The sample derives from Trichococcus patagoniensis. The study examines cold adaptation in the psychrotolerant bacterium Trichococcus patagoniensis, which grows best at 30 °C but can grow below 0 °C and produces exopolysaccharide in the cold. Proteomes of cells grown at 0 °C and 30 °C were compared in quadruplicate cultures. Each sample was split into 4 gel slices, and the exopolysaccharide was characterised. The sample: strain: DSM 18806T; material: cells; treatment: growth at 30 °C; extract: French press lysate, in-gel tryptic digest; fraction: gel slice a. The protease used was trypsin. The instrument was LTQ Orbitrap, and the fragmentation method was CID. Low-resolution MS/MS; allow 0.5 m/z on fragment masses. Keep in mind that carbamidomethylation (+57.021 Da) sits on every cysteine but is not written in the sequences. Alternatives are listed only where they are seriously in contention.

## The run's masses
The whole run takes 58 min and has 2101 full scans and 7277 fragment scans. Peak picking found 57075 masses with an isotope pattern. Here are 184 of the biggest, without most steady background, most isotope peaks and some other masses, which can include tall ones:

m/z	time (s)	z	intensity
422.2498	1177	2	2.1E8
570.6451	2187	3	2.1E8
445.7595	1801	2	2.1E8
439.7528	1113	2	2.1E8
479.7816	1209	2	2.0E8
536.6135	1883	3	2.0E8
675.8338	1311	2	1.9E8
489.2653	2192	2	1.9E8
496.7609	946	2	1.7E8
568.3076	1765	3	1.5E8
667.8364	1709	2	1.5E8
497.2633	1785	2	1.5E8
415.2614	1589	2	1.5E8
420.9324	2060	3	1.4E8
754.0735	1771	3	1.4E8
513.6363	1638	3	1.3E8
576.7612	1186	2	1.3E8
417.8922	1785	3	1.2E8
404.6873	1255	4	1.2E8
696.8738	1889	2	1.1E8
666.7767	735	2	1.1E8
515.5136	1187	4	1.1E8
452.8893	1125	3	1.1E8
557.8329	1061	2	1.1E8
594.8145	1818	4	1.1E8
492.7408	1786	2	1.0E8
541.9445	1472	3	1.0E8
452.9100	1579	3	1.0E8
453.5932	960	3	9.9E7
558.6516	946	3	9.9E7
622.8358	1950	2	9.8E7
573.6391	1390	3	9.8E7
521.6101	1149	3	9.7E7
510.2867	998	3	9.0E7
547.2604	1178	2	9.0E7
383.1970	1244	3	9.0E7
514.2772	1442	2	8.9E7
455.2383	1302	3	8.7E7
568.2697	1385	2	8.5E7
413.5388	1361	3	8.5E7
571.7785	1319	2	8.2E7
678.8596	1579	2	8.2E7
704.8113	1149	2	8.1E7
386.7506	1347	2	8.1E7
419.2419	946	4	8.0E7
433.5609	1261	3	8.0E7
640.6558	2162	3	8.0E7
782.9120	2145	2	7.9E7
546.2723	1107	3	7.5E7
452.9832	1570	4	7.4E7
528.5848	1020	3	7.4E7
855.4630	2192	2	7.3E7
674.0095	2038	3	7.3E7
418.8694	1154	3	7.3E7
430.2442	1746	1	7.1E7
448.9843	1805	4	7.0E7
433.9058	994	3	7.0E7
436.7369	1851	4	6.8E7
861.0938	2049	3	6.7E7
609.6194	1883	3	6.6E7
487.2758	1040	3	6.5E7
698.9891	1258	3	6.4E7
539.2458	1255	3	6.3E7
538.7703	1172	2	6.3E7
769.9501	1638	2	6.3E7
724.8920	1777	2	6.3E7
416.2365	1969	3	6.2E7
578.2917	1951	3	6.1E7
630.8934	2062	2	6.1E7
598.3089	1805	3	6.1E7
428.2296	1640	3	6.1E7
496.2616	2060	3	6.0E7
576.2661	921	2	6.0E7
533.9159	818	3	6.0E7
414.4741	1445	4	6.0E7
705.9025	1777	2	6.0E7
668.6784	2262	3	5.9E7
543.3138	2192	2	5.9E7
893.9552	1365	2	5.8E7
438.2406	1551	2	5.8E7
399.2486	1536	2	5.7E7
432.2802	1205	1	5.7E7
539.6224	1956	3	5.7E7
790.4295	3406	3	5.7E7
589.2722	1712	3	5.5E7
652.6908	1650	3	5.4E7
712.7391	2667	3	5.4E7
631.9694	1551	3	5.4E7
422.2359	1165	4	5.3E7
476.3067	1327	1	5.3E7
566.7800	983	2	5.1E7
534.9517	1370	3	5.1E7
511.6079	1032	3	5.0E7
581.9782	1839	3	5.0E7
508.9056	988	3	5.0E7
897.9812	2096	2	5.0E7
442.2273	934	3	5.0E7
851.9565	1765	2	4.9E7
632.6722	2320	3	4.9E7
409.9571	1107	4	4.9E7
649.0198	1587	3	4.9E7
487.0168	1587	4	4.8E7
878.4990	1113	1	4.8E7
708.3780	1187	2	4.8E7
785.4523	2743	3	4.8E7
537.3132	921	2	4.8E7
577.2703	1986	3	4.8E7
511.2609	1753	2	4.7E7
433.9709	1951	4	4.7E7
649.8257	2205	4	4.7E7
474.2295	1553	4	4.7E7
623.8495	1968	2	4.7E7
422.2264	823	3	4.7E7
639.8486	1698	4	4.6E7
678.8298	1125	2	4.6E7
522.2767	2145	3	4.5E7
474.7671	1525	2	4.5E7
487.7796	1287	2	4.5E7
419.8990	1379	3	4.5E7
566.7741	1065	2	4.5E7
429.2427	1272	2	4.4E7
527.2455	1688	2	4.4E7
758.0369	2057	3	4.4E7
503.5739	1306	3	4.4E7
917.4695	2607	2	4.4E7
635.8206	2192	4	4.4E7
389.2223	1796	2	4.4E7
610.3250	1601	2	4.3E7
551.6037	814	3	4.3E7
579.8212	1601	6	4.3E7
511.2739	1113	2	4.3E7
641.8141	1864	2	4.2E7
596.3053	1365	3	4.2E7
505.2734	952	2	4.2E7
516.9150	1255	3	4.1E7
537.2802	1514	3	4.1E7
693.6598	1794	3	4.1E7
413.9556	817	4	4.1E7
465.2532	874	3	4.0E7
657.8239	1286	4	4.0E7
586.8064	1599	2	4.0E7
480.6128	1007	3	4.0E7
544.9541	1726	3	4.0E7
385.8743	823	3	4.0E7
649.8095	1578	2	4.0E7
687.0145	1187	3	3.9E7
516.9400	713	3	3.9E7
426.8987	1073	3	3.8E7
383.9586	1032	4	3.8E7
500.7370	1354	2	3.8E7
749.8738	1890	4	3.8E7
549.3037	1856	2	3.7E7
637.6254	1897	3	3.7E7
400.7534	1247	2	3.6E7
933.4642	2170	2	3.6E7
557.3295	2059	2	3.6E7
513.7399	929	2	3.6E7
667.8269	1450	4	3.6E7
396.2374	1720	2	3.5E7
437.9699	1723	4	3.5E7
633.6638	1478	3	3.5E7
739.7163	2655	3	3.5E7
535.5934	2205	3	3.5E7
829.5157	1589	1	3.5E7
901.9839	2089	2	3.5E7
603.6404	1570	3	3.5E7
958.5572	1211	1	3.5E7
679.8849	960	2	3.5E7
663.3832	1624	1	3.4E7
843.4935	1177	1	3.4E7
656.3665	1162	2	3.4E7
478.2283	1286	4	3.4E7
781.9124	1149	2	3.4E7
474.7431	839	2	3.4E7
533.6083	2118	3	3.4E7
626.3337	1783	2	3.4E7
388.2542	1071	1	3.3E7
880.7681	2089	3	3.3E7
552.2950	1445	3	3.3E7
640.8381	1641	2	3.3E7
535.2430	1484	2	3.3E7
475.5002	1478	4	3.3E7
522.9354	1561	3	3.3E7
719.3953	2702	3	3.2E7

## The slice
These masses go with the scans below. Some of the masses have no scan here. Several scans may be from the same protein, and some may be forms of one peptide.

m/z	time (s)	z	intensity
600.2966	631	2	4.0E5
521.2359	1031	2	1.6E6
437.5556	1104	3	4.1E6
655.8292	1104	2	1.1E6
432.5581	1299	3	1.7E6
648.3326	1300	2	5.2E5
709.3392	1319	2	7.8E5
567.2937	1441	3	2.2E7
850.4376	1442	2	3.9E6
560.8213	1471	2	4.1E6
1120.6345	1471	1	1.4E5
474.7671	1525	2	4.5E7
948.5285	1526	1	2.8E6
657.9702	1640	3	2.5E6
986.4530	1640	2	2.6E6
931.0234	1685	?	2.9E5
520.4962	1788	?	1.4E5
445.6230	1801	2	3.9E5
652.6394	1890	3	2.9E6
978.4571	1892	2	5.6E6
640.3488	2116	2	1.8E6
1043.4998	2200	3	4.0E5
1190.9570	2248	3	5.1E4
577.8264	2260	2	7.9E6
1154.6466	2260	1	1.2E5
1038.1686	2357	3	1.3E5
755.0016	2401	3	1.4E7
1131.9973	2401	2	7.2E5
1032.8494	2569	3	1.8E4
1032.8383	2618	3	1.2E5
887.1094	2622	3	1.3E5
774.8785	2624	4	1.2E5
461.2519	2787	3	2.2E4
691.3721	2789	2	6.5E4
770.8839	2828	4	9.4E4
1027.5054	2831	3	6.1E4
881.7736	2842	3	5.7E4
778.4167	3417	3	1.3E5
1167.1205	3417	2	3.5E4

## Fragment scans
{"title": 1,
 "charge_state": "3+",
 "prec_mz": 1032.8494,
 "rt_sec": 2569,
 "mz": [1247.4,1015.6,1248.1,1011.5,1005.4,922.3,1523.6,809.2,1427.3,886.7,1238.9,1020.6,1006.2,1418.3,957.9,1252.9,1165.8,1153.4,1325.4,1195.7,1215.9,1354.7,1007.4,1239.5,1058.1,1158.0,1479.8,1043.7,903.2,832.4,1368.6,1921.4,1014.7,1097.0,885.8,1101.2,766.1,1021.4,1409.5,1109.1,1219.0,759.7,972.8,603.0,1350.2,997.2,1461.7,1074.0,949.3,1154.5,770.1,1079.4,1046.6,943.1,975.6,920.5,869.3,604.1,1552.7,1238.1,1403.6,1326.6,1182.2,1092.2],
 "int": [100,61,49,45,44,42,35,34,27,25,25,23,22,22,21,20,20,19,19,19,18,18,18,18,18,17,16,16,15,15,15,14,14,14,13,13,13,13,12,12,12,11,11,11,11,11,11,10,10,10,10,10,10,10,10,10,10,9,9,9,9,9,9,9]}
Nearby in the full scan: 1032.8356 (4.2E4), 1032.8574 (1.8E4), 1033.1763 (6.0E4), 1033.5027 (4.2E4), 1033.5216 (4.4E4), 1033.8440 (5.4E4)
Candidates, best first:
* FLQTLYNMGNAPEPNMTLM(+15.99)WNEKLPK, tentative
* FLQTLYNMGNAPEPNM(+15.99)TLMWNEKLPK, speculative
Protein: Formate acetyltransferase (C8U37_10680, A0A2T5IM95)
Interpreted peaks (top candidate): 809.2 -> y13++ | 832.4 -> y21+++ | 922.3 -> y15++ | 957.9 -> y16++ | 1011.5 -> b8+ | 1043.7 -> y18++ | 1092.2 -> b19++ | 1109.1 -> y19++ | 1247.4 -> y21++ | 1354.7 -> y23++ | 1427.3 -> b24++ | 1461.7 -> b13-H2O+ | 1479.8 -> b13+

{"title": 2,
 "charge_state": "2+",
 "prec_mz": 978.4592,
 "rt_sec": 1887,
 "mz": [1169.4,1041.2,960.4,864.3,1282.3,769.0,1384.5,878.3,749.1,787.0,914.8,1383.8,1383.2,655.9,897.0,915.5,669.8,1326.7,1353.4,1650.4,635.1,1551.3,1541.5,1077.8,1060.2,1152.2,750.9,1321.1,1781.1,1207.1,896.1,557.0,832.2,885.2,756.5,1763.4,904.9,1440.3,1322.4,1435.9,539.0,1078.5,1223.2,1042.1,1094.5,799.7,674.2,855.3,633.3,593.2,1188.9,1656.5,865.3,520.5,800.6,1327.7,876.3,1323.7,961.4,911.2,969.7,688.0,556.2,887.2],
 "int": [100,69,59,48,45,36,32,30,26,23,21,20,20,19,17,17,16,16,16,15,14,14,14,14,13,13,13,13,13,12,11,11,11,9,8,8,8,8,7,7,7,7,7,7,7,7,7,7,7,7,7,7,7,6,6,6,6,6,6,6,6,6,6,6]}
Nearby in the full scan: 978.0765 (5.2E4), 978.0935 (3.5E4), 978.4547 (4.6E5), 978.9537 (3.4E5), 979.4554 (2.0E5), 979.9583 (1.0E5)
Candidates, best first:
* VSIDTSAIQYENDDVMR, firm
Protein: Formate acetyltransferase (C8U37_10680, A0A2T5IM95)
Interpreted peaks: 635.1 -> y5+ | 674.2 -> b7+ | 749.1 -> y6+ | 787.0 -> b8+ | 876.3 -> y15-H2O++ | 878.3 -> y7+ | 885.2 -> y15++ | 915.5 -> b9+ | 1041.2 -> y8+ | 1042.1 -> y8+ isotope | 1060.2 -> b10-H2O+ | 1078.5 -> b10+ | 1152.2 -> y9-NH3+ | 1169.4 -> y9+ | 1282.3 -> y10+ | 1353.4 -> y11+ | 1440.3 -> y12+ | 1541.5 -> y13+ | 1551.3 -> b14+ | 1650.4 -> b15+ | 1656.5 -> y14+

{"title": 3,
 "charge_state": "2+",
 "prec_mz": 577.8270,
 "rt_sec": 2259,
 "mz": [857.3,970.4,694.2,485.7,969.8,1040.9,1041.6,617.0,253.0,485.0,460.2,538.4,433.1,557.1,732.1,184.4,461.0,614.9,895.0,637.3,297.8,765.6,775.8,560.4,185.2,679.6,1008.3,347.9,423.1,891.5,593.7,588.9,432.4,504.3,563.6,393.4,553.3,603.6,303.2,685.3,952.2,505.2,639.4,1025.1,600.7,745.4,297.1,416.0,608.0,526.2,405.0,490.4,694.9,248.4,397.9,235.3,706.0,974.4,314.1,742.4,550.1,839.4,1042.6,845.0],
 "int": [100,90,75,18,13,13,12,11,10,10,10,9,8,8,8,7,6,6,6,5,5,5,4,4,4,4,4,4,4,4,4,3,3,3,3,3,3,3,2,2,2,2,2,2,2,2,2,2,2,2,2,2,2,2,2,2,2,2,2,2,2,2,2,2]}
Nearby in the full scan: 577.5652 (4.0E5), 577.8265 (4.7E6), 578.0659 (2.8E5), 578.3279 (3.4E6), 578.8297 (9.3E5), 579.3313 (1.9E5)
Candidates, best first:
* IALYGVDYLK, firm
Protein: Formate acetyltransferase (C8U37_10680, A0A2T5IM95)
Interpreted peaks: 405.0 -> y3-H2O+ | 423.1 -> y3+ | 433.1 -> a4+ | 485.7 -> y8++ | 538.4 -> y4+ | 617.0 -> b6+ | 637.3 -> y5+ | 694.2 -> y6+ | 857.3 -> y7+ | 970.4 -> y8+ | 1008.3 -> b9+ | 1041.6 -> y9+ | 1042.6 -> y9+ isotope

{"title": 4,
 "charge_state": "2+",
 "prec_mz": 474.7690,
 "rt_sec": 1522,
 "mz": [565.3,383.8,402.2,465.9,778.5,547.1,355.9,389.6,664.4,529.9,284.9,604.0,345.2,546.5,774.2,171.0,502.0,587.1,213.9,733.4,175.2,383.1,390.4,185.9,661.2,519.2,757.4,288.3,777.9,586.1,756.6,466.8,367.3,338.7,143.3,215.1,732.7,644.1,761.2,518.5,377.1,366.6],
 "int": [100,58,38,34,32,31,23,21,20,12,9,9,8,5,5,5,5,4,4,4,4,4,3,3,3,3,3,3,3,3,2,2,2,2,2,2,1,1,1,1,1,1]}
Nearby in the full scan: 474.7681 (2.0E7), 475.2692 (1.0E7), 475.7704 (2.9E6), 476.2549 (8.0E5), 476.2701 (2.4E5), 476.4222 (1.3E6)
Candidates, best first:
* GLNVYGGIR, firm
Protein: Formate acetyltransferase (C8U37_10680, A0A2T5IM95)
Interpreted peaks: 171.0 -> b2+ | 175.2 -> y1+ | 284.9 -> b3+ | 288.3 -> y2+ | 345.2 -> y3+ | 389.6 -> y7++ | 402.2 -> y4+ | 465.9 -> p-H2O++ | 519.2 -> a5+ | 547.1 -> b5+ | 565.3 -> y5+ | 586.1 -> b6-H2O+ | 587.1 -> b6-NH3+ | 604.0 -> b6+ | 661.2 -> b7+ | 664.4 -> y6+ | 757.4 -> b8-NH3+ | 774.2 -> b8+ | 778.5 -> y7+

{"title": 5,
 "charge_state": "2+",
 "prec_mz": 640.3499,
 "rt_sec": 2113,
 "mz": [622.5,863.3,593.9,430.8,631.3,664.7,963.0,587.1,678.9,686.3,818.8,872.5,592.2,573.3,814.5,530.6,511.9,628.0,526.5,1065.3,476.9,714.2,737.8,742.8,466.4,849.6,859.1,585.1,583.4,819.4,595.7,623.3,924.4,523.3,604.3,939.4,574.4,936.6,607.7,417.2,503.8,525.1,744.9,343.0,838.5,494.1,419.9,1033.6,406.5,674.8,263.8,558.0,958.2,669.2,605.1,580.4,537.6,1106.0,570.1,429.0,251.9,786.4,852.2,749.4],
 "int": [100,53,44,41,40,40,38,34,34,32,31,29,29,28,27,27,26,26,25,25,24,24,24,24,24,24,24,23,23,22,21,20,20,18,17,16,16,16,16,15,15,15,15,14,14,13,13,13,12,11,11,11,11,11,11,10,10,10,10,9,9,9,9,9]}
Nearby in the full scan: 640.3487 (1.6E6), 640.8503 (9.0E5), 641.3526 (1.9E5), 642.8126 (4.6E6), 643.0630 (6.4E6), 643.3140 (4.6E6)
Candidates, best first:
* ITDTYVGLLER, firm
Protein: N-acetylmuramoyl-L-alanine amidase (C8U37_102149, A0A2T5IQF5)
Interpreted peaks: 417.2 -> y3+ | 430.8 -> b4+ | 570.1 -> y5-NH3+ | 587.1 -> y5+ | 593.9 -> b5+ | 631.3 -> p-H2O++ | 669.2 -> y6-NH3+ | 686.3 -> y6+ | 863.3 -> b8+ | 1065.3 -> y9+

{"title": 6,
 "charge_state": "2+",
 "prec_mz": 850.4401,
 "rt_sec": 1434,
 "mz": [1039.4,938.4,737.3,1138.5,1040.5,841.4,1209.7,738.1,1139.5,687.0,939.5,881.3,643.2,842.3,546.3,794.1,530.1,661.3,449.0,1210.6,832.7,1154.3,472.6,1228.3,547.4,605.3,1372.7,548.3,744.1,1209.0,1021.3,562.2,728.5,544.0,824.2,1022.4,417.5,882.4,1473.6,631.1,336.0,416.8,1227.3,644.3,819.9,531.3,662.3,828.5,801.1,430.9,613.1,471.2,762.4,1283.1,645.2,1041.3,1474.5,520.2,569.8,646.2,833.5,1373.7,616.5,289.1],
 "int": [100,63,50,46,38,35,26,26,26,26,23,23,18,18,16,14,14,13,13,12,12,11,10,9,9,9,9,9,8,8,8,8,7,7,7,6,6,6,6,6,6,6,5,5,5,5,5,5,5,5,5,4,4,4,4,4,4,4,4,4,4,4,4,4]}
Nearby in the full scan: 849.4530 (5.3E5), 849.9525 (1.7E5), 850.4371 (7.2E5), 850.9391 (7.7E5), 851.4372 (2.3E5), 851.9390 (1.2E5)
Candidates, best first:
* ILTYAVTGGYDEKNR, firm
Protein: Formate acetyltransferase (C8U37_10680, A0A2T5IM95)
Interpreted peaks: 289.1 -> y2+ | 520.2 -> y9++ | 546.3 -> y4+ | 562.2 -> b5+ | 569.8 -> y10++ | 605.3 -> y11++ | 643.2 -> y5-H2O+ or b6-H2O+ | 661.3 -> y5+ or b6+ | 687.0 -> y12++ | 737.3 -> y13++ | 762.4 -> b7+ | 794.1 -> y14++ | 824.2 -> y6+ | 841.4 -> p-H2O++ | 881.3 -> y7+ | 882.4 -> y7+ isotope | 938.4 -> y8+ | 939.5 -> y8+ isotope | 1021.3 -> y9-H2O+ | 1039.4 -> y9+ | 1040.5 -> y9+ isotope | 1138.5 -> y10+ | 1139.5 -> y10+ isotope | 1372.7 -> y12+ | 1373.7 -> y12+ isotope | 1473.6 -> y13+ | 1474.5 -> y13+ isotope

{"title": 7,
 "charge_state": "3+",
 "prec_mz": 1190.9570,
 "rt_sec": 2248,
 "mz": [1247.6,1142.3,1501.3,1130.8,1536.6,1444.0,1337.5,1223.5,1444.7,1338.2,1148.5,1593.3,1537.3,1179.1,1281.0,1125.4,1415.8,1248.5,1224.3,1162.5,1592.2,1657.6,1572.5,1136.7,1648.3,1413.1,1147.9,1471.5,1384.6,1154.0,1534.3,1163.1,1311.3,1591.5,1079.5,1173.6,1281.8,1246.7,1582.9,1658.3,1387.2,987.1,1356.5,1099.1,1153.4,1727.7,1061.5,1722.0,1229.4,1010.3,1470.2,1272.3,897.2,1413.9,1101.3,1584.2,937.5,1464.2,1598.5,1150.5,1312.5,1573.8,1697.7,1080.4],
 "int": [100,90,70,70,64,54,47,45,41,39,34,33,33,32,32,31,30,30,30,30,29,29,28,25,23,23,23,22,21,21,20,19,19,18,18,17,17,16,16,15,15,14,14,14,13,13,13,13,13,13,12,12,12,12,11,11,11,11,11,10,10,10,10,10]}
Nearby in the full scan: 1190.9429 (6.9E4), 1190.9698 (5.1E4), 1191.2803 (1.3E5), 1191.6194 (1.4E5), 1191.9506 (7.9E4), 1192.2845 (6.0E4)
Candidates, best first:
* KQEIANGGVLDADTSVVSTLTSHPAGYINKDLEK, firm
Protein: Formate acetyltransferase (C8U37_10680, A0A2T5IM95)
Interpreted peaks: 897.2 -> b9+ | 937.5 -> y17++ | 987.1 -> y18++ | 1010.3 -> b10+ | 1061.5 -> y9-H2O+ or b31+++ | 1079.5 -> y9+ | 1080.4 -> y9+ isotope | 1125.4 -> b11+ | 1130.8 -> y21++ | 1150.5 -> y10+ | 1153.4 -> b23-H2O++ | 1162.5 -> b23++ | 1223.5 -> y23++ | 1229.4 -> y11-H2O+ | 1246.7 -> b25++ | 1247.6 -> y11+ | 1248.5 -> y11+ isotope | 1281.0 -> y24++ | 1311.3 -> b13+ | 1312.5 -> b13+ isotope | 1337.5 -> y25++ | 1356.5 -> b27++ | 1384.6 -> y12+ | 1387.2 -> y26++ | 1413.1 -> b28++ | 1415.8 -> y27++ | 1444.0 -> y28++ | 1470.2 -> b29++ | 1471.5 -> y13+ | 1501.3 -> y29++ | 1534.3 -> b30++ | 1536.6 -> y30++ | 1572.5 -> y14+ | 1592.2 -> b31++ | 1593.3 -> y31++ | 1598.5 -> b16+ | 1648.3 -> b32++ | 1657.6 -> y32++ | 1697.7 -> b17+ | 1722.0 -> y33++

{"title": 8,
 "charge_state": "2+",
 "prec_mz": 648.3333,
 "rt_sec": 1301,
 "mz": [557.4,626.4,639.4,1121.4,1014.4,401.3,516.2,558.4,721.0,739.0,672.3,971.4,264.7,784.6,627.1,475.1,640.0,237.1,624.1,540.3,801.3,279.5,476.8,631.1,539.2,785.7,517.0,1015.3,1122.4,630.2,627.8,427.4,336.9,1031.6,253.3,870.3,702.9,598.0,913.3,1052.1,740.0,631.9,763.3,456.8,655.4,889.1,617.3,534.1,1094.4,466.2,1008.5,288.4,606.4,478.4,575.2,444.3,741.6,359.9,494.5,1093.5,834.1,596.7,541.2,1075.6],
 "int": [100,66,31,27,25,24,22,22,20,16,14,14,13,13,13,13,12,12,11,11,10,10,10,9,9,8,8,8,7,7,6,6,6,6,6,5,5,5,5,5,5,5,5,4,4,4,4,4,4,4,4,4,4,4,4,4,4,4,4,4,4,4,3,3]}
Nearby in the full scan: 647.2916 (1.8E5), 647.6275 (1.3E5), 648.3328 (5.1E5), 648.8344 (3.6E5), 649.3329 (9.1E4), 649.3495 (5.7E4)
Candidates, best first:
* TYTEEDIRLR, firm
Protein: Formate acetyltransferase (C8U37_10680, A0A2T5IM95)
Interpreted peaks: 237.1 -> a2+ | 401.3 -> y6++ | 444.3 -> y3+ | 516.2 -> y8++ | 539.2 -> y4-H2O+ | 540.3 -> y4-NH3+ | 541.2 -> y4-NH3+ isotope | 557.4 -> y4+ | 558.4 -> y4+ isotope | 624.1 -> b5+ | 639.4 -> p-H2O++ | 672.3 -> y5+ | 739.0 -> b6+ | 740.0 -> b6+ isotope | 801.3 -> y6+ | 913.3 -> y7-NH3+ | 1014.4 -> y8-NH3+ | 1015.3 -> y8-NH3+ isotope | 1093.5 -> a9+ | 1121.4 -> b9+ | 1122.4 -> b9+ isotope

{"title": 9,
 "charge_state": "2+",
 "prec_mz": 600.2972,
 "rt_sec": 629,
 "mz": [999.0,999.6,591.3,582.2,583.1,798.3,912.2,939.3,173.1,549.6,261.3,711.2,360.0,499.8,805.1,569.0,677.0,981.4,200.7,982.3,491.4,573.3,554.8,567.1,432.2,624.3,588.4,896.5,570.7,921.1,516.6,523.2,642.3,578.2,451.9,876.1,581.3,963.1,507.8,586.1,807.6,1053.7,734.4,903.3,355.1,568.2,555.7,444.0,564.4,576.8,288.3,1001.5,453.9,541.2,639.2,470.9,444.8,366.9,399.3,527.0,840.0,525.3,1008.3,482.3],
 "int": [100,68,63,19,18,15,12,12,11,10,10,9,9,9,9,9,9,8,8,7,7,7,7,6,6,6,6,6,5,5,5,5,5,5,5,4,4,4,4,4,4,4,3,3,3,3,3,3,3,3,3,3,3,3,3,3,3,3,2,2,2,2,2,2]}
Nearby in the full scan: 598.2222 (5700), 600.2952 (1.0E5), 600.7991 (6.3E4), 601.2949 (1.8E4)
Candidates, best first:
* TVSNSSTYVNK, firm
Protein: N-acetylmuramoyl-L-alanine amidase (C8U37_102149, A0A2T5IQF5)
Interpreted peaks: 173.1 -> a2+ | 360.0 -> y3+ | 523.2 -> y4+ | 549.6 -> y10++ | 591.3 -> p-H2O++ | 624.3 -> y5+ | 677.0 -> b7+ | 711.2 -> y6+ | 798.3 -> y7+ | 912.2 -> y8+ | 939.3 -> b9+ | 981.4 -> y9-H2O+ | 999.6 -> y9+

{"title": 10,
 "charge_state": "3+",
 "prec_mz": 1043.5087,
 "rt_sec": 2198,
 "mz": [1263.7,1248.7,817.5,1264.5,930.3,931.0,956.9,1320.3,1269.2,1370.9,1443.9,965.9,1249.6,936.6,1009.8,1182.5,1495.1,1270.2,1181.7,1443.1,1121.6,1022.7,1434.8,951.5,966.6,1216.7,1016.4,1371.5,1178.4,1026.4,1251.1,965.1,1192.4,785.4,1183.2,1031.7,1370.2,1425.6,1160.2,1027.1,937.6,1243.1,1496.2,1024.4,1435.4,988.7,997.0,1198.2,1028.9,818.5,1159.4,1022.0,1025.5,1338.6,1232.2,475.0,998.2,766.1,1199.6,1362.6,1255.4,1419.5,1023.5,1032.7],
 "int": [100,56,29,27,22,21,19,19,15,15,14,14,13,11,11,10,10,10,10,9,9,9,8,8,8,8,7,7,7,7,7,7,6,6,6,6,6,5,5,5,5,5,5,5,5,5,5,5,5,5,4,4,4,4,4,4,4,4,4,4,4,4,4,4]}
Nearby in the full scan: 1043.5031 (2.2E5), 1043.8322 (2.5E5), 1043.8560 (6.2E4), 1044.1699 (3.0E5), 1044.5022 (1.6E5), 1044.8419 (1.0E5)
Candidates, best first:
* FLQTLYNM(+15.99)GNAPEPNMTLM(+31.99)WNEKLPK, speculative
* FLQTLYNM(+15.99)GNAPEPNMTLMW(+31.99)NEKLPK, speculative
* FLQTLYNM(+15.99)GNAPEPNM(+31.99)TLMWNEKLPK, speculative
Protein: Formate acetyltransferase (C8U37_10680, A0A2T5IM95), if the peptide is right
Interpreted peaks (top candidate): 817.5 -> y13++ | 930.3 -> y15++ | 956.9 -> y24+++ or y16-H2O++ | 965.9 -> y16++ | 1182.5 -> y20++ | 1263.7 -> y21++ | 1320.3 -> y22++ | 1370.9 -> y23++ | 1443.1 -> b24++

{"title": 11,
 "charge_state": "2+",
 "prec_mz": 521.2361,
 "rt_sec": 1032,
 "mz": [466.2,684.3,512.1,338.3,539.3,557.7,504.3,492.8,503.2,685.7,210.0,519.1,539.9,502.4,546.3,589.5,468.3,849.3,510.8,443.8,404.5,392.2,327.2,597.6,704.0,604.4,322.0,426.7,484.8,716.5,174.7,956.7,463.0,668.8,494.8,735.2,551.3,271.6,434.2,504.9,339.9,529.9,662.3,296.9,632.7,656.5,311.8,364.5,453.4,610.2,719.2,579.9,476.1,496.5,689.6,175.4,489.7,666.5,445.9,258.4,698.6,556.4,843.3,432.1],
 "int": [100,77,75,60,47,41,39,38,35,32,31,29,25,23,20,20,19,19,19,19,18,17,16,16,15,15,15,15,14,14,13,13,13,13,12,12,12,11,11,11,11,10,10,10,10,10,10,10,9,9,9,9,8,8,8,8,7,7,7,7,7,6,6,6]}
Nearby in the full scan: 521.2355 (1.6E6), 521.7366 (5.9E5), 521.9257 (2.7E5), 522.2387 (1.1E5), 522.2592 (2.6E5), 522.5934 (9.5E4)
Candidates, best first:
* EEVSMQYR, good
Protein: Formate acetyltransferase (C8U37_10680, A0A2T5IM95)
Interpreted peaks: 338.3 -> y2+ | 392.2 -> y6++ | 466.2 -> y3+ | 512.1 -> p-H2O++ | 666.5 -> y5-H2O+ | 684.3 -> y5+ | 849.3 -> b7-H2O+

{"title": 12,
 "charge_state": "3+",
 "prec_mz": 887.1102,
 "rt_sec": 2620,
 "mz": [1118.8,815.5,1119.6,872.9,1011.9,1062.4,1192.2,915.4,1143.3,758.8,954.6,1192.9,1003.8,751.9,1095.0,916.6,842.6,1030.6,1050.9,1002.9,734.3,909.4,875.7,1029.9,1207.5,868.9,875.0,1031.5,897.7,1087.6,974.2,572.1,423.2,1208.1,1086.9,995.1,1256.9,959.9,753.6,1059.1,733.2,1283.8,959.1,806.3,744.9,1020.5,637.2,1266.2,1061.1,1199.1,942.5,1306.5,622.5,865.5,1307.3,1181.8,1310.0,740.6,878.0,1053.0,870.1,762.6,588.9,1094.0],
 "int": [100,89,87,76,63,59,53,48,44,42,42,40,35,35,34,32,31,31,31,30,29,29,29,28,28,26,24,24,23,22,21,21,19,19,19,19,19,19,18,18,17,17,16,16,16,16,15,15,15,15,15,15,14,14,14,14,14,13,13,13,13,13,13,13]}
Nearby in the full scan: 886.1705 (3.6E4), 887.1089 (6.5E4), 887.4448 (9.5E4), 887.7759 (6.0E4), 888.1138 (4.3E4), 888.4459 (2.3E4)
Candidates, best first:
* SKVIDGLEPITAEYLDYDTLM(+15.99)EK, firm
Protein: Formate acetyltransferase (C8U37_10680, A0A2T5IM95)
Interpreted peaks: 423.2 -> y3+ | 637.2 -> y5+ | 734.3 -> y6-H2O+ | 753.6 -> y12++ | 758.8 -> b14++ | 815.5 -> b15++ | 842.6 -> b8+ | 872.9 -> b16++ | 909.4 -> y15++ | 915.4 -> y7+ | 954.6 -> b17++ | 974.2 -> y16++ | 1011.9 -> b18++ | 1030.6 -> y17++ or y8+ | 1059.1 -> y18++ | 1062.4 -> b19++ | 1118.8 -> b20++ | 1143.3 -> y9+ | 1192.9 -> b21++ | 1306.5 -> y10+

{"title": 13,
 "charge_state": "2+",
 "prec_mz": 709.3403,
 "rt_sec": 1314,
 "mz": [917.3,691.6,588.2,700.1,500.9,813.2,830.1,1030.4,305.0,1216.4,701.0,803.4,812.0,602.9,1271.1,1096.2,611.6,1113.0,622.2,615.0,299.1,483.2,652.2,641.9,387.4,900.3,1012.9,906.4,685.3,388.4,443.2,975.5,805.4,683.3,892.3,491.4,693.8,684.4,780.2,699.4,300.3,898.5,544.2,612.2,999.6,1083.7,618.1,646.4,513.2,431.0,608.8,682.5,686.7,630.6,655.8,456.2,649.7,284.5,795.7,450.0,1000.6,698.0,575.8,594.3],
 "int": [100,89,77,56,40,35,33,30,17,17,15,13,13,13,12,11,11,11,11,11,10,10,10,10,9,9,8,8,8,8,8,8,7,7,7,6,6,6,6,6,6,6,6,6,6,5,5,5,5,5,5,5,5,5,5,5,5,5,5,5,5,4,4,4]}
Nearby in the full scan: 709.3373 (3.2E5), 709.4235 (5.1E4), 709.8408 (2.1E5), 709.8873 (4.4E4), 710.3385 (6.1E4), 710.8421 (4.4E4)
Candidates, best first:
* NSDAINSQPWGTK, firm
Protein: N-acetylmuramoyl-L-alanine amidase (C8U37_102149, A0A2T5IQF5)
Interpreted peaks: 299.1 -> b3-H2O+ | 305.0 -> y3+ | 483.2 -> b5-H2O+ | 500.9 -> b5+ | 588.2 -> y5+ | 608.8 -> y11++ | 615.0 -> b6+ | 652.2 -> y12++ | 700.1 -> p-H2O++ | 803.4 -> y7+ | 812.0 -> b8-H2O+ | 813.2 -> b8-NH3+ | 830.1 -> b8+ | 900.3 -> y8-NH3+ | 917.3 -> y8+ | 1030.4 -> y9+ | 1096.2 -> b10-NH3+ | 1216.4 -> y11+

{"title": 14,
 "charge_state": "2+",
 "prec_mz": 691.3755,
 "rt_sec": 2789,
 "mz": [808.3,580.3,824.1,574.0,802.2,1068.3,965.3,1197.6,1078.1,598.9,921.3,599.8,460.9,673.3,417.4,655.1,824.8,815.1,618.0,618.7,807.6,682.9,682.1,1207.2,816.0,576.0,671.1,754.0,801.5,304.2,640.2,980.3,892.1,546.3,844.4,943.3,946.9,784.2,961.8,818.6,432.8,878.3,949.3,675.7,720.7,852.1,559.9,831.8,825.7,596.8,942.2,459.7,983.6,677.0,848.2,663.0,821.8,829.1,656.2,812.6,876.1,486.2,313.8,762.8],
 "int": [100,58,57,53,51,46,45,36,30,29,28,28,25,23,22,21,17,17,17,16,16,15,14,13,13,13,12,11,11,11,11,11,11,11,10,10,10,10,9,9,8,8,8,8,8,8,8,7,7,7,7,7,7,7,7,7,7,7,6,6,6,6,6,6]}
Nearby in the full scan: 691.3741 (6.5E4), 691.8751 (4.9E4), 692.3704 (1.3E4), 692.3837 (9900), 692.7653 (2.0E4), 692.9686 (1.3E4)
Candidates, best first:
* IAEFLDIYIER, firm
Protein: Formate acetyltransferase (C8U37_10680, A0A2T5IM95)
Interpreted peaks: 304.2 -> y2+ | 313.8 -> b3+ | 460.9 -> b4+ | 574.0 -> b5+ | 580.3 -> y4+ | 671.1 -> b6-H2O+ | 682.1 -> p-H2O++ | 784.2 -> b7-H2O+ | 802.2 -> b7+ | 808.3 -> y6+ | 921.3 -> y7+ | 965.3 -> b8+ | 1068.3 -> y8+ | 1197.6 -> y9+ | 1207.2 -> b10+

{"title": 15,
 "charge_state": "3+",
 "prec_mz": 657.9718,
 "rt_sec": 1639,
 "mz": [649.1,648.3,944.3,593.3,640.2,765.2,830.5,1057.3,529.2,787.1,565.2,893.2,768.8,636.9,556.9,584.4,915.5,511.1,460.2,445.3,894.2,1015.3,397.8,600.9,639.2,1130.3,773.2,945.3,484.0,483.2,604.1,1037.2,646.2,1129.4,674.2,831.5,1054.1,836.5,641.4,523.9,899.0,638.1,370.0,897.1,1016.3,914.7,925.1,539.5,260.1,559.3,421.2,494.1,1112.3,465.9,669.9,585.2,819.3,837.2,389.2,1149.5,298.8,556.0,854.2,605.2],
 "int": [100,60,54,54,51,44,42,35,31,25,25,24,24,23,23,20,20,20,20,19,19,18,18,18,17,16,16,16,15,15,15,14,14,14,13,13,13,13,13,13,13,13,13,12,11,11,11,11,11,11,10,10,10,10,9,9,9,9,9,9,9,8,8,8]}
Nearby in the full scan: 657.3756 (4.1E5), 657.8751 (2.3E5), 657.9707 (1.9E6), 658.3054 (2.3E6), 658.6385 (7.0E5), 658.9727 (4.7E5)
Against scan 2, this peptide measures about 15.99 Da heavier. The peaks in common include that scan's b7+ and b9+. Shifted by that mass, divided by the ion's charge: scan 2's y6+ to 765.2, y7+ to 894.2, y8+ to 1057.3, y15++ to 893.2.
Candidates, best first:
* VSIDTSAIQYENDDVM(+15.99)R, firm
Protein: Formate acetyltransferase (C8U37_10680, A0A2T5IM95)
Interpreted peaks: 421.2 -> y3+ | 529.2 -> y8++ | 593.3 -> y9++ | 604.1 -> b11++ | 646.2 -> a7+ | 674.2 -> b7+ | 765.2 -> y6+ | 837.2 -> y14++ | 893.2 -> y15++ | 894.2 -> y7+ | 915.5 -> b9+ | 1057.3 -> y8+

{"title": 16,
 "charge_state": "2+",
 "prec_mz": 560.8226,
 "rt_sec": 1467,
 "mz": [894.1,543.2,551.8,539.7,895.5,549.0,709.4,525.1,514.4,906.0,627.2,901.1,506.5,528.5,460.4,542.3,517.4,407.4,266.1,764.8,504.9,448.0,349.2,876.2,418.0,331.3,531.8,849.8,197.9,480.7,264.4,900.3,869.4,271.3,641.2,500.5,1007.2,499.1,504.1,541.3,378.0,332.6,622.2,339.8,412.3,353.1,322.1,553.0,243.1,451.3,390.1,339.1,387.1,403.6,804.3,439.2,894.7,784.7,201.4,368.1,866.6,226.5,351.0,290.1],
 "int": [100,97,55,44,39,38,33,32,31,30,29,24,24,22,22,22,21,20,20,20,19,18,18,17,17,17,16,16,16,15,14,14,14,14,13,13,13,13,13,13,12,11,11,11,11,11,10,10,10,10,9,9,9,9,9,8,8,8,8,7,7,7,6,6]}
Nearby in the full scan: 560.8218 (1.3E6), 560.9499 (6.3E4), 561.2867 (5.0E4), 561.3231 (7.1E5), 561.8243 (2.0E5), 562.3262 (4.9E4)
Candidates, best first:
* ILGQSAAYLGK, firm
Protein: N-acetylmuramoyl-L-alanine amidase (C8U37_102149, A0A2T5IQF5)
Interpreted peaks: 266.1 -> b3-H2O+ | 412.3 -> b4+ | 448.0 -> y9++ | 499.1 -> b5+ | 551.8 -> p-H2O++ | 622.2 -> y6+ | 641.2 -> b7+ | 709.4 -> y7+ | 804.3 -> b8+

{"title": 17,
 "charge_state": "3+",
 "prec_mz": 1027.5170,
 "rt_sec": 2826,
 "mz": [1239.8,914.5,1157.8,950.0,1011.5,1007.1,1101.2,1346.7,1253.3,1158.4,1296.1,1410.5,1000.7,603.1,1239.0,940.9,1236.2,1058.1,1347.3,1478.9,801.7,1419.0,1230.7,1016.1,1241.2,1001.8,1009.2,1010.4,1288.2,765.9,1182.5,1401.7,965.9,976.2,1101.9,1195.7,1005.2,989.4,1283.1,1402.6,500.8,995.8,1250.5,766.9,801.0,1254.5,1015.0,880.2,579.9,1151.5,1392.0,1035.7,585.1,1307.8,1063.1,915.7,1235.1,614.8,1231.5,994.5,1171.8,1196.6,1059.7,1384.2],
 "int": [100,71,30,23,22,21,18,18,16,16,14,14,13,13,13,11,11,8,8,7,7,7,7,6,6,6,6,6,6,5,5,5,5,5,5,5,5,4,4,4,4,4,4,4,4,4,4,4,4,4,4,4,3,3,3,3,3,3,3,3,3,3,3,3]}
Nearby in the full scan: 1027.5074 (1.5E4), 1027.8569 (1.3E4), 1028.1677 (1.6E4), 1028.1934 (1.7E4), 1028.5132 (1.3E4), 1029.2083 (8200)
Candidates, best first:
* FLQTLYNMGNAPEPNMTLMWNEKLPK, firm
Protein: Formate acetyltransferase (C8U37_10680, A0A2T5IM95)
Interpreted peaks: 603.1 -> b5+ | 880.2 -> b7+ | 914.5 -> y15++ or y7+ | 940.9 -> y24+++ or y16-H2O++ | 950.0 -> y16++ | 1007.1 -> y17++ | 1011.5 -> b8+ | 1101.2 -> y19++ | 1157.8 -> y20++ | 1158.4 -> y9+ | 1182.5 -> b10+ | 1239.8 -> y21++ | 1253.3 -> b11+ | 1296.1 -> y22++ | 1346.7 -> y23++ | 1419.0 -> b24++

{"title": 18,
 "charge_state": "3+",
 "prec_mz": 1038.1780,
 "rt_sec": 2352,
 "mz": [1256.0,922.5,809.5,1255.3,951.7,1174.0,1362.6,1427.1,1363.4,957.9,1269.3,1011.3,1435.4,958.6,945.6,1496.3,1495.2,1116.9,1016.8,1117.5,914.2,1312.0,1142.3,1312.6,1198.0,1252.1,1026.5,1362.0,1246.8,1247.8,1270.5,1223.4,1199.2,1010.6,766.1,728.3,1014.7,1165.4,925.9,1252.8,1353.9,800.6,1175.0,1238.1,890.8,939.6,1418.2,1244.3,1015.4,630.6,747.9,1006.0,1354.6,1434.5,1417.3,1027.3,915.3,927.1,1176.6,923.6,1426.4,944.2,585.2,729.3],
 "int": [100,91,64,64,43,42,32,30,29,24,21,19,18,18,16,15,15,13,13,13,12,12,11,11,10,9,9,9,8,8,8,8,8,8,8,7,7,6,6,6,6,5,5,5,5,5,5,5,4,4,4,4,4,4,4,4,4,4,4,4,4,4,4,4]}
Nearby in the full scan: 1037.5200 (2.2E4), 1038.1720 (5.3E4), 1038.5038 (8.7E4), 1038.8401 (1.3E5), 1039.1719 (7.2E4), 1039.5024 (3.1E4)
Relative to scan 17, this peptide measures about 31.98 Da heavier. Shifted by that mass, divided by the ion's charge: scan 17's b24++ to 1435.4, y19++ to 1116.9, y20++ to 1174.0, y21++ to 1256.0, y22++ to 1312.0.
Candidates, best first:
* FLQTLYNM(+15.99)GNAPEPNM(+15.99)TLMWNEKLPK, tentative
* FLQTLYNM(+15.99)GNAPEPNMTLM(+15.99)WNEKLPK, tentative
Protein: Formate acetyltransferase (C8U37_10680, A0A2T5IM95)
Interpreted peaks (top candidate): 585.2 -> b5-H2O+ | 630.6 -> y10++ | 728.3 -> y6+ | 729.3 -> y6+ isotope | 809.5 -> y13++ | 922.5 -> y15++ | 951.7 -> y24+++ | 957.9 -> y16++ | 1116.9 -> y19++ | 1174.0 -> y20++ | 1246.8 -> y21-H2O++ | 1256.0 -> y21++ | 1312.0 -> y22++ | 1362.6 -> y23++ | 1435.4 -> b24++

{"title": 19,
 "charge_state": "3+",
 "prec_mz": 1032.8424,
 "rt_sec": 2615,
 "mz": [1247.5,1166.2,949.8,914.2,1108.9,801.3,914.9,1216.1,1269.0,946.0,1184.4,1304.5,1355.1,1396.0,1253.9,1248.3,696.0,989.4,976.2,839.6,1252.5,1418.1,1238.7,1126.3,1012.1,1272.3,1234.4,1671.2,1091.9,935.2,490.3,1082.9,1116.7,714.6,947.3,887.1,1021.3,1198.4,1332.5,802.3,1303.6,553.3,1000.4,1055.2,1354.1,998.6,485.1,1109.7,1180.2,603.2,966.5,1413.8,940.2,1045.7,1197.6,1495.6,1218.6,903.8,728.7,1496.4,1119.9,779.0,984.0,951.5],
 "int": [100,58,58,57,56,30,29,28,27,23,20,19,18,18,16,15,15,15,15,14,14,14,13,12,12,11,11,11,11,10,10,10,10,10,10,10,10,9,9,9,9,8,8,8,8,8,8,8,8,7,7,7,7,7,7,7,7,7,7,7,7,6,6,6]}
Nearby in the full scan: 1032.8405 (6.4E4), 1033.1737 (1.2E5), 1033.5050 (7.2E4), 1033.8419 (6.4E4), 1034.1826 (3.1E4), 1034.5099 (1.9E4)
Relative to scan 17, this peptide measures about 15.98 Da heavier. The peaks in common include that scan's b5+ and y16++. Moved by the same mass, divided by the ion's charge: scan 17's b10+ to 1198.4, y19++ to 1108.9, y20++ to 1166.2, y21++ to 1247.5, y22++ to 1304.5.
Candidates, best first:
* FLQTLYNM(+15.99)GNAPEPNMTLMWNEKLPK, good
Protein: Formate acetyltransferase (C8U37_10680, A0A2T5IM95)
Interpreted peaks: 485.1 -> y4+ | 490.3 -> b4+ | 603.2 -> b5+ | 696.0 -> y11++ | 728.7 -> y6+ | 801.3 -> y13++ | 903.8 -> y23+++ | 914.9 -> y15++ | 949.8 -> y16++ | 984.0 -> y25+++ | 1045.7 -> y8+ | 1091.9 -> b19++ | 1108.9 -> y19++ | 1166.2 -> y20++ | 1198.4 -> b10+ | 1238.7 -> y21-H2O++ | 1247.5 -> y21++ | 1304.5 -> y22++ | 1355.1 -> y23++ | 1495.6 -> b13+

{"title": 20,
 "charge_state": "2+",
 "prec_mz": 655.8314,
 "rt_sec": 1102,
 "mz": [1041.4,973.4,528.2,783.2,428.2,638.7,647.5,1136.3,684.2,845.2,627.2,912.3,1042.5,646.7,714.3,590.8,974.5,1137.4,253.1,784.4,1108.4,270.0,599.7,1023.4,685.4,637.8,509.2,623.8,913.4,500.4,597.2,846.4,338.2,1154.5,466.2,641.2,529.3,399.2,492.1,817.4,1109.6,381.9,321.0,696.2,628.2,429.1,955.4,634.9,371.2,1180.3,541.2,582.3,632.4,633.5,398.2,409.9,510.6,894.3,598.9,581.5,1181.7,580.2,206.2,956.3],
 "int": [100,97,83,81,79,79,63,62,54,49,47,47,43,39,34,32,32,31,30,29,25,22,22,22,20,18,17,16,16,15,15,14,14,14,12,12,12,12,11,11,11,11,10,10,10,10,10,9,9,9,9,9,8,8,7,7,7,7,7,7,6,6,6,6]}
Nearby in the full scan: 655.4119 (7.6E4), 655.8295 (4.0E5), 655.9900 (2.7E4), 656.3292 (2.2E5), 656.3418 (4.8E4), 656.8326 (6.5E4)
Relative to scan 11, the neutral mass is about 269.19 Da heavier. Shared peaks include that scan's y2+, y3+ and y5+.
Candidates, best first:
* LREEVSMQYR, firm
Protein: Formate acetyltransferase (C8U37_10680, A0A2T5IM95)
Interpreted peaks: 253.1 -> b2-NH3+ | 270.0 -> b2+ | 321.0 -> y2-NH3+ | 338.2 -> y2+ | 371.2 -> a3+ | 399.2 -> b3+ | 466.2 -> y3+ | 528.2 -> b4+ | 529.3 -> b4+ isotope | 580.2 -> y4-NH3+ | 597.2 -> y4+ | 599.7 -> y9++ | 627.2 -> b5+ | 628.2 -> b5+ isotope | 646.7 -> p-H2O++ | 647.5 -> p-NH3++ | 684.2 -> y5+ | 685.4 -> y5+ isotope | 696.2 -> b6-H2O+ | 714.3 -> b6+ | 783.2 -> y6+ | 784.4 -> y6+ isotope | 845.2 -> b7+ | 846.4 -> b7+ isotope | 894.3 -> y7-H2O+ | 912.3 -> y7+ | 913.4 -> y7+ isotope | 955.4 -> b8-H2O+ | 973.4 -> b8+ | 974.5 -> b8+ isotope | 1041.4 -> y8+ | 1042.5 -> y8+ isotope | 1108.4 -> a9+ | 1136.3 -> b9+ | 1137.4 -> b9+ isotope

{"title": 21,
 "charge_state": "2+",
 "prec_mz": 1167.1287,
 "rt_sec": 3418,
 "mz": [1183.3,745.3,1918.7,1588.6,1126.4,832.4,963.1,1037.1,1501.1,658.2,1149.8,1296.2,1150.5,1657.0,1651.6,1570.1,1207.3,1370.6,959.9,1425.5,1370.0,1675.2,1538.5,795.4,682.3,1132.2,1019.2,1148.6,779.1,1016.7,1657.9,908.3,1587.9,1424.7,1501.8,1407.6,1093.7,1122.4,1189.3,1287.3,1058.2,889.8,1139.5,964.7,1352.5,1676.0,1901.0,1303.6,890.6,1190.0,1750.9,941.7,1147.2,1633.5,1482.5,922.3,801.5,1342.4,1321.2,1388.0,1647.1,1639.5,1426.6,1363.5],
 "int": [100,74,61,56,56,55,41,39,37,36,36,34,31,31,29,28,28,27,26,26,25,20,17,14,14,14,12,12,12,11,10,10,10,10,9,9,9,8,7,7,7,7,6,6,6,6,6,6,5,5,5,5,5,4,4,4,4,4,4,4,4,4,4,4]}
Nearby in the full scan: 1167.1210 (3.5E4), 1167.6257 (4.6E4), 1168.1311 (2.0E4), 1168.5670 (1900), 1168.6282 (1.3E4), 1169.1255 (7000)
Candidates, best first:
* ETAIPAVLLELGYMSSPTELAK, firm
Protein: N-acetylmuramoyl-L-alanine amidase (C8U37_102149, A0A2T5IQF5)
Interpreted peaks: 658.2 -> y6+ | 682.3 -> b7+ | 745.3 -> y7+ | 795.4 -> b8+ | 832.4 -> y8+ | 908.3 -> b9+ | 959.9 -> y18++ | 963.1 -> y9+ | 1016.7 -> y19++ | 1019.2 -> b10-H2O+ | 1093.7 -> y21-H2O++ | 1122.4 -> a11+ | 1126.4 -> y10+ | 1150.5 -> b11+ | 1183.3 -> y11+ | 1189.3 -> b12-H2O+ | 1207.3 -> b12+ | 1296.2 -> y12+ | 1352.5 -> b13-H2O+ | 1370.6 -> b13+ | 1407.6 -> y13-H2O+ | 1425.5 -> y13+ | 1426.6 -> y13+ isotope | 1501.8 -> b14+ | 1538.5 -> y14+ | 1588.6 -> b15+ | 1651.6 -> y15+ | 1750.9 -> y16+ | 1901.0 -> y18-H2O+ | 1918.7 -> y18+

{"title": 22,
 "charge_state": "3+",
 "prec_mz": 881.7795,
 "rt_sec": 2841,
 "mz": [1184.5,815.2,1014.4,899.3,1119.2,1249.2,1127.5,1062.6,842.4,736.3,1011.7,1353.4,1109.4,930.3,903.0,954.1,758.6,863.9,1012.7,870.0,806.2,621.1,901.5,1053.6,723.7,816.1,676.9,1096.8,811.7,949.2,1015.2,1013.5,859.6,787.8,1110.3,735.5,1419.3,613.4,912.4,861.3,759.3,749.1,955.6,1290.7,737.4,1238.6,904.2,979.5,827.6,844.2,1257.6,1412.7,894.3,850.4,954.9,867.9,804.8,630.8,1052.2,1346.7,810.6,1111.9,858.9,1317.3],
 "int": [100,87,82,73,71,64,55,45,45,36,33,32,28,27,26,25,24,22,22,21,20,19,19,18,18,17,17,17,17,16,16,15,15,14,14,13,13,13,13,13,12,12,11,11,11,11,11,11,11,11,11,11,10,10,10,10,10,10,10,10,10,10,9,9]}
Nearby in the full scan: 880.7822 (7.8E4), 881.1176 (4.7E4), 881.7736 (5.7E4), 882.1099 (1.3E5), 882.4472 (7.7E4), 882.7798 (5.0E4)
Against scan 12, this peptide measures about 15.99 Da lighter. Recurring here: that scan's b8+, b15++, b18++, b19++ and b20++. Shifted by that mass, divided by the ion's charge: that scan's b21++ to 1184.5, y5+ to 621.1, y7+ to 899.3, y9+ to 1127.5, y15++ to 901.5.
Candidates, best first:
* SKVIDGLEPITAEYLDYDTLMEK, firm
Protein: Formate acetyltransferase (C8U37_10680, A0A2T5IM95)
Interpreted peaks: 621.1 -> y5+ | 736.3 -> y6+ | 737.4 -> y6+ isotope | 815.2 -> b15++ | 842.4 -> b8+ | 899.3 -> y7+ | 901.5 -> y15++ | 1011.7 -> b18++ | 1014.4 -> y8+ | 1015.2 -> y8+ isotope | 1053.6 -> b19-H2O++ | 1062.6 -> b19++ | 1109.4 -> y9-H2O+ | 1110.3 -> y9-H2O+ isotope | 1119.2 -> b20++ | 1127.5 -> y9+ | 1184.5 -> b21++ | 1249.2 -> b22++

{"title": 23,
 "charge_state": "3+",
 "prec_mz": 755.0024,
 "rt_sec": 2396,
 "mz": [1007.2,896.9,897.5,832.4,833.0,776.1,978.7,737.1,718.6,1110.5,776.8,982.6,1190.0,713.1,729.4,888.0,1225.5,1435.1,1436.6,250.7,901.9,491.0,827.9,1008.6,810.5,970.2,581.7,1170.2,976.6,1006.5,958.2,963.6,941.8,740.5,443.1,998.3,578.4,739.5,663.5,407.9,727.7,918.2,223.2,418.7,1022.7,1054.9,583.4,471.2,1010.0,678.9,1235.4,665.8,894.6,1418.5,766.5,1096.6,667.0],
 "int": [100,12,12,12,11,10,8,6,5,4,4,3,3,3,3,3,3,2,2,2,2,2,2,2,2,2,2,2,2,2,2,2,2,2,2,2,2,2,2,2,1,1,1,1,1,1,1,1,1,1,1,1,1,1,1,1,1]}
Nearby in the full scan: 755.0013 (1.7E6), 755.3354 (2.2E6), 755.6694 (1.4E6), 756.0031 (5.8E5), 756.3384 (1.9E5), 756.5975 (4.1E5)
Candidates, best first:
* SYGYELDPELDEFYTEHR, good
Protein: Formate acetyltransferase (C8U37_10680, A0A2T5IM95)
Interpreted peaks: 250.7 -> b2+ | 491.0 -> y7++ | 713.1 -> b6+ | 718.6 -> y11++ | 776.1 -> y12++ | 827.9 -> b7+ | 832.4 -> y13++ | 896.9 -> y14++ | 978.7 -> y15++ | 1007.2 -> y16++

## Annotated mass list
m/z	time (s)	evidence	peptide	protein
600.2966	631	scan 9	TVSNSSTYVNK	N-acetylmuramoyl-L-alanine amidase (A0A2T5IQF5)
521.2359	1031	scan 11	EEVSMQYR	Formate acetyltransferase (A0A2T5IM95)
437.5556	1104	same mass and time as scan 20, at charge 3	LREEVSMQYR	Formate acetyltransferase (A0A2T5IM95)
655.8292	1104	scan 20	LREEVSMQYR	Formate acetyltransferase (A0A2T5IM95)
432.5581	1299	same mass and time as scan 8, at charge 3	TYTEEDIRLR	Formate acetyltransferase (A0A2T5IM95)
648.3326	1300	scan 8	TYTEEDIRLR	Formate acetyltransferase (A0A2T5IM95)
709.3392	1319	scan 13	NSDAINSQPWGTK	N-acetylmuramoyl-L-alanine amidase (A0A2T5IQF5)
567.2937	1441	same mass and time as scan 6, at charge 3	ILTYAVTGGYDEKNR	Formate acetyltransferase (A0A2T5IM95)
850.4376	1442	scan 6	ILTYAVTGGYDEKNR	Formate acetyltransferase (A0A2T5IM95)
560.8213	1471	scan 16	ILGQSAAYLGK	N-acetylmuramoyl-L-alanine amidase (A0A2T5IQF5)
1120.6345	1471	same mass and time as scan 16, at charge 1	ILGQSAAYLGK	N-acetylmuramoyl-L-alanine amidase (A0A2T5IQF5)
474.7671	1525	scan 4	GLNVYGGIR	Formate acetyltransferase (A0A2T5IM95)
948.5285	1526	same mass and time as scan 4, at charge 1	GLNVYGGIR	Formate acetyltransferase (A0A2T5IM95)
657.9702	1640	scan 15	VSIDTSAIQYENDDVM(+15.99)R	Formate acetyltransferase (A0A2T5IM95)
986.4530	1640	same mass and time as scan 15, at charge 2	VSIDTSAIQYENDDVM(+15.99)R	Formate acetyltransferase (A0A2T5IM95)
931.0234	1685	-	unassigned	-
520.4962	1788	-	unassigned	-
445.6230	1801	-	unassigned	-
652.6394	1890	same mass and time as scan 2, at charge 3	VSIDTSAIQYENDDVMR	Formate acetyltransferase (A0A2T5IM95)
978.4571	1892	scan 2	VSIDTSAIQYENDDVMR	Formate acetyltransferase (A0A2T5IM95)
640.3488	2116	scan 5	ITDTYVGLLER	N-acetylmuramoyl-L-alanine amidase (A0A2T5IQF5)
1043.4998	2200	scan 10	FLQTLYNM(+15.99)GNAPEPNMTLM(+31.99)WNEKLPK (only a guess)	Formate acetyltransferase (A0A2T5IM95), if the peptide is right
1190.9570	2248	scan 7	KQEIANGGVLDADTSVVSTLTSHPAGYINKDLEK	Formate acetyltransferase (A0A2T5IM95)
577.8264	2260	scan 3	IALYGVDYLK	Formate acetyltransferase (A0A2T5IM95)
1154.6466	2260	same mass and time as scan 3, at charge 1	IALYGVDYLK	Formate acetyltransferase (A0A2T5IM95)
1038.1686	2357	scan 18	FLQTLYNM(+15.99)GNAPEPNM(+15.99)TLMWNEKLPK (site uncertain)	Formate acetyltransferase (A0A2T5IM95)
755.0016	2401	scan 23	SYGYELDPELDEFYTEHR	Formate acetyltransferase (A0A2T5IM95)
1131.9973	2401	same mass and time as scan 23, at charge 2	SYGYELDPELDEFYTEHR	Formate acetyltransferase (A0A2T5IM95)
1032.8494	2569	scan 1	FLQTLYNMGNAPEPNMTLM(+15.99)WNEKLPK (site uncertain)	Formate acetyltransferase (A0A2T5IM95)
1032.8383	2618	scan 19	FLQTLYNM(+15.99)GNAPEPNMTLMWNEKLPK	Formate acetyltransferase (A0A2T5IM95)
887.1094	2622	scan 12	SKVIDGLEPITAEYLDYDTLM(+15.99)EK	Formate acetyltransferase (A0A2T5IM95)
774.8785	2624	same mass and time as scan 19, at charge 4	FLQTLYNM(+15.99)GNAPEPNMTLMWNEKLPK	Formate acetyltransferase (A0A2T5IM95)
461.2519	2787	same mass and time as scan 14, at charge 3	IAEFLDIYIER	Formate acetyltransferase (A0A2T5IM95)
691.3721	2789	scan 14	IAEFLDIYIER	Formate acetyltransferase (A0A2T5IM95)
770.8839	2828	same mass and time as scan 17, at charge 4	FLQTLYNMGNAPEPNMTLMWNEKLPK	Formate acetyltransferase (A0A2T5IM95)
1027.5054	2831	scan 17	FLQTLYNMGNAPEPNMTLMWNEKLPK	Formate acetyltransferase (A0A2T5IM95)
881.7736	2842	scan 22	SKVIDGLEPITAEYLDYDTLMEK	Formate acetyltransferase (A0A2T5IM95)
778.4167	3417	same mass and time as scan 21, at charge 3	ETAIPAVLLELGYMSSPTELAK	N-acetylmuramoyl-L-alanine amidase (A0A2T5IQF5)
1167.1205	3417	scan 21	ETAIPAVLLELGYMSSPTELAK	N-acetylmuramoyl-L-alanine amidase (A0A2T5IQF5)

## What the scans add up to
- Scans 1, 2, 3, 4, 6, 7, 8, 11, 12, 14, 15, 17, 18, 19, 20, 22 and 23: 12 peptides of Formate acetyltransferase (C8U37_10680, A0A2T5IM95). These scans cover residues 56-89, 102-110, 118-135, 178-187, 201-218, 269-279, 346-371, 380-396 and 433-470 of its 756 residues. Scan 10 may belong here too.
- Scans 5, 9, 13, 16 and 21: 5 peptides of N-acetylmuramoyl-L-alanine amidase (C8U37_102149, A0A2T5IQF5). These scans cover residues 249-259, 316-328, 332-342, 677-687 and 777-798 of its 821 residues.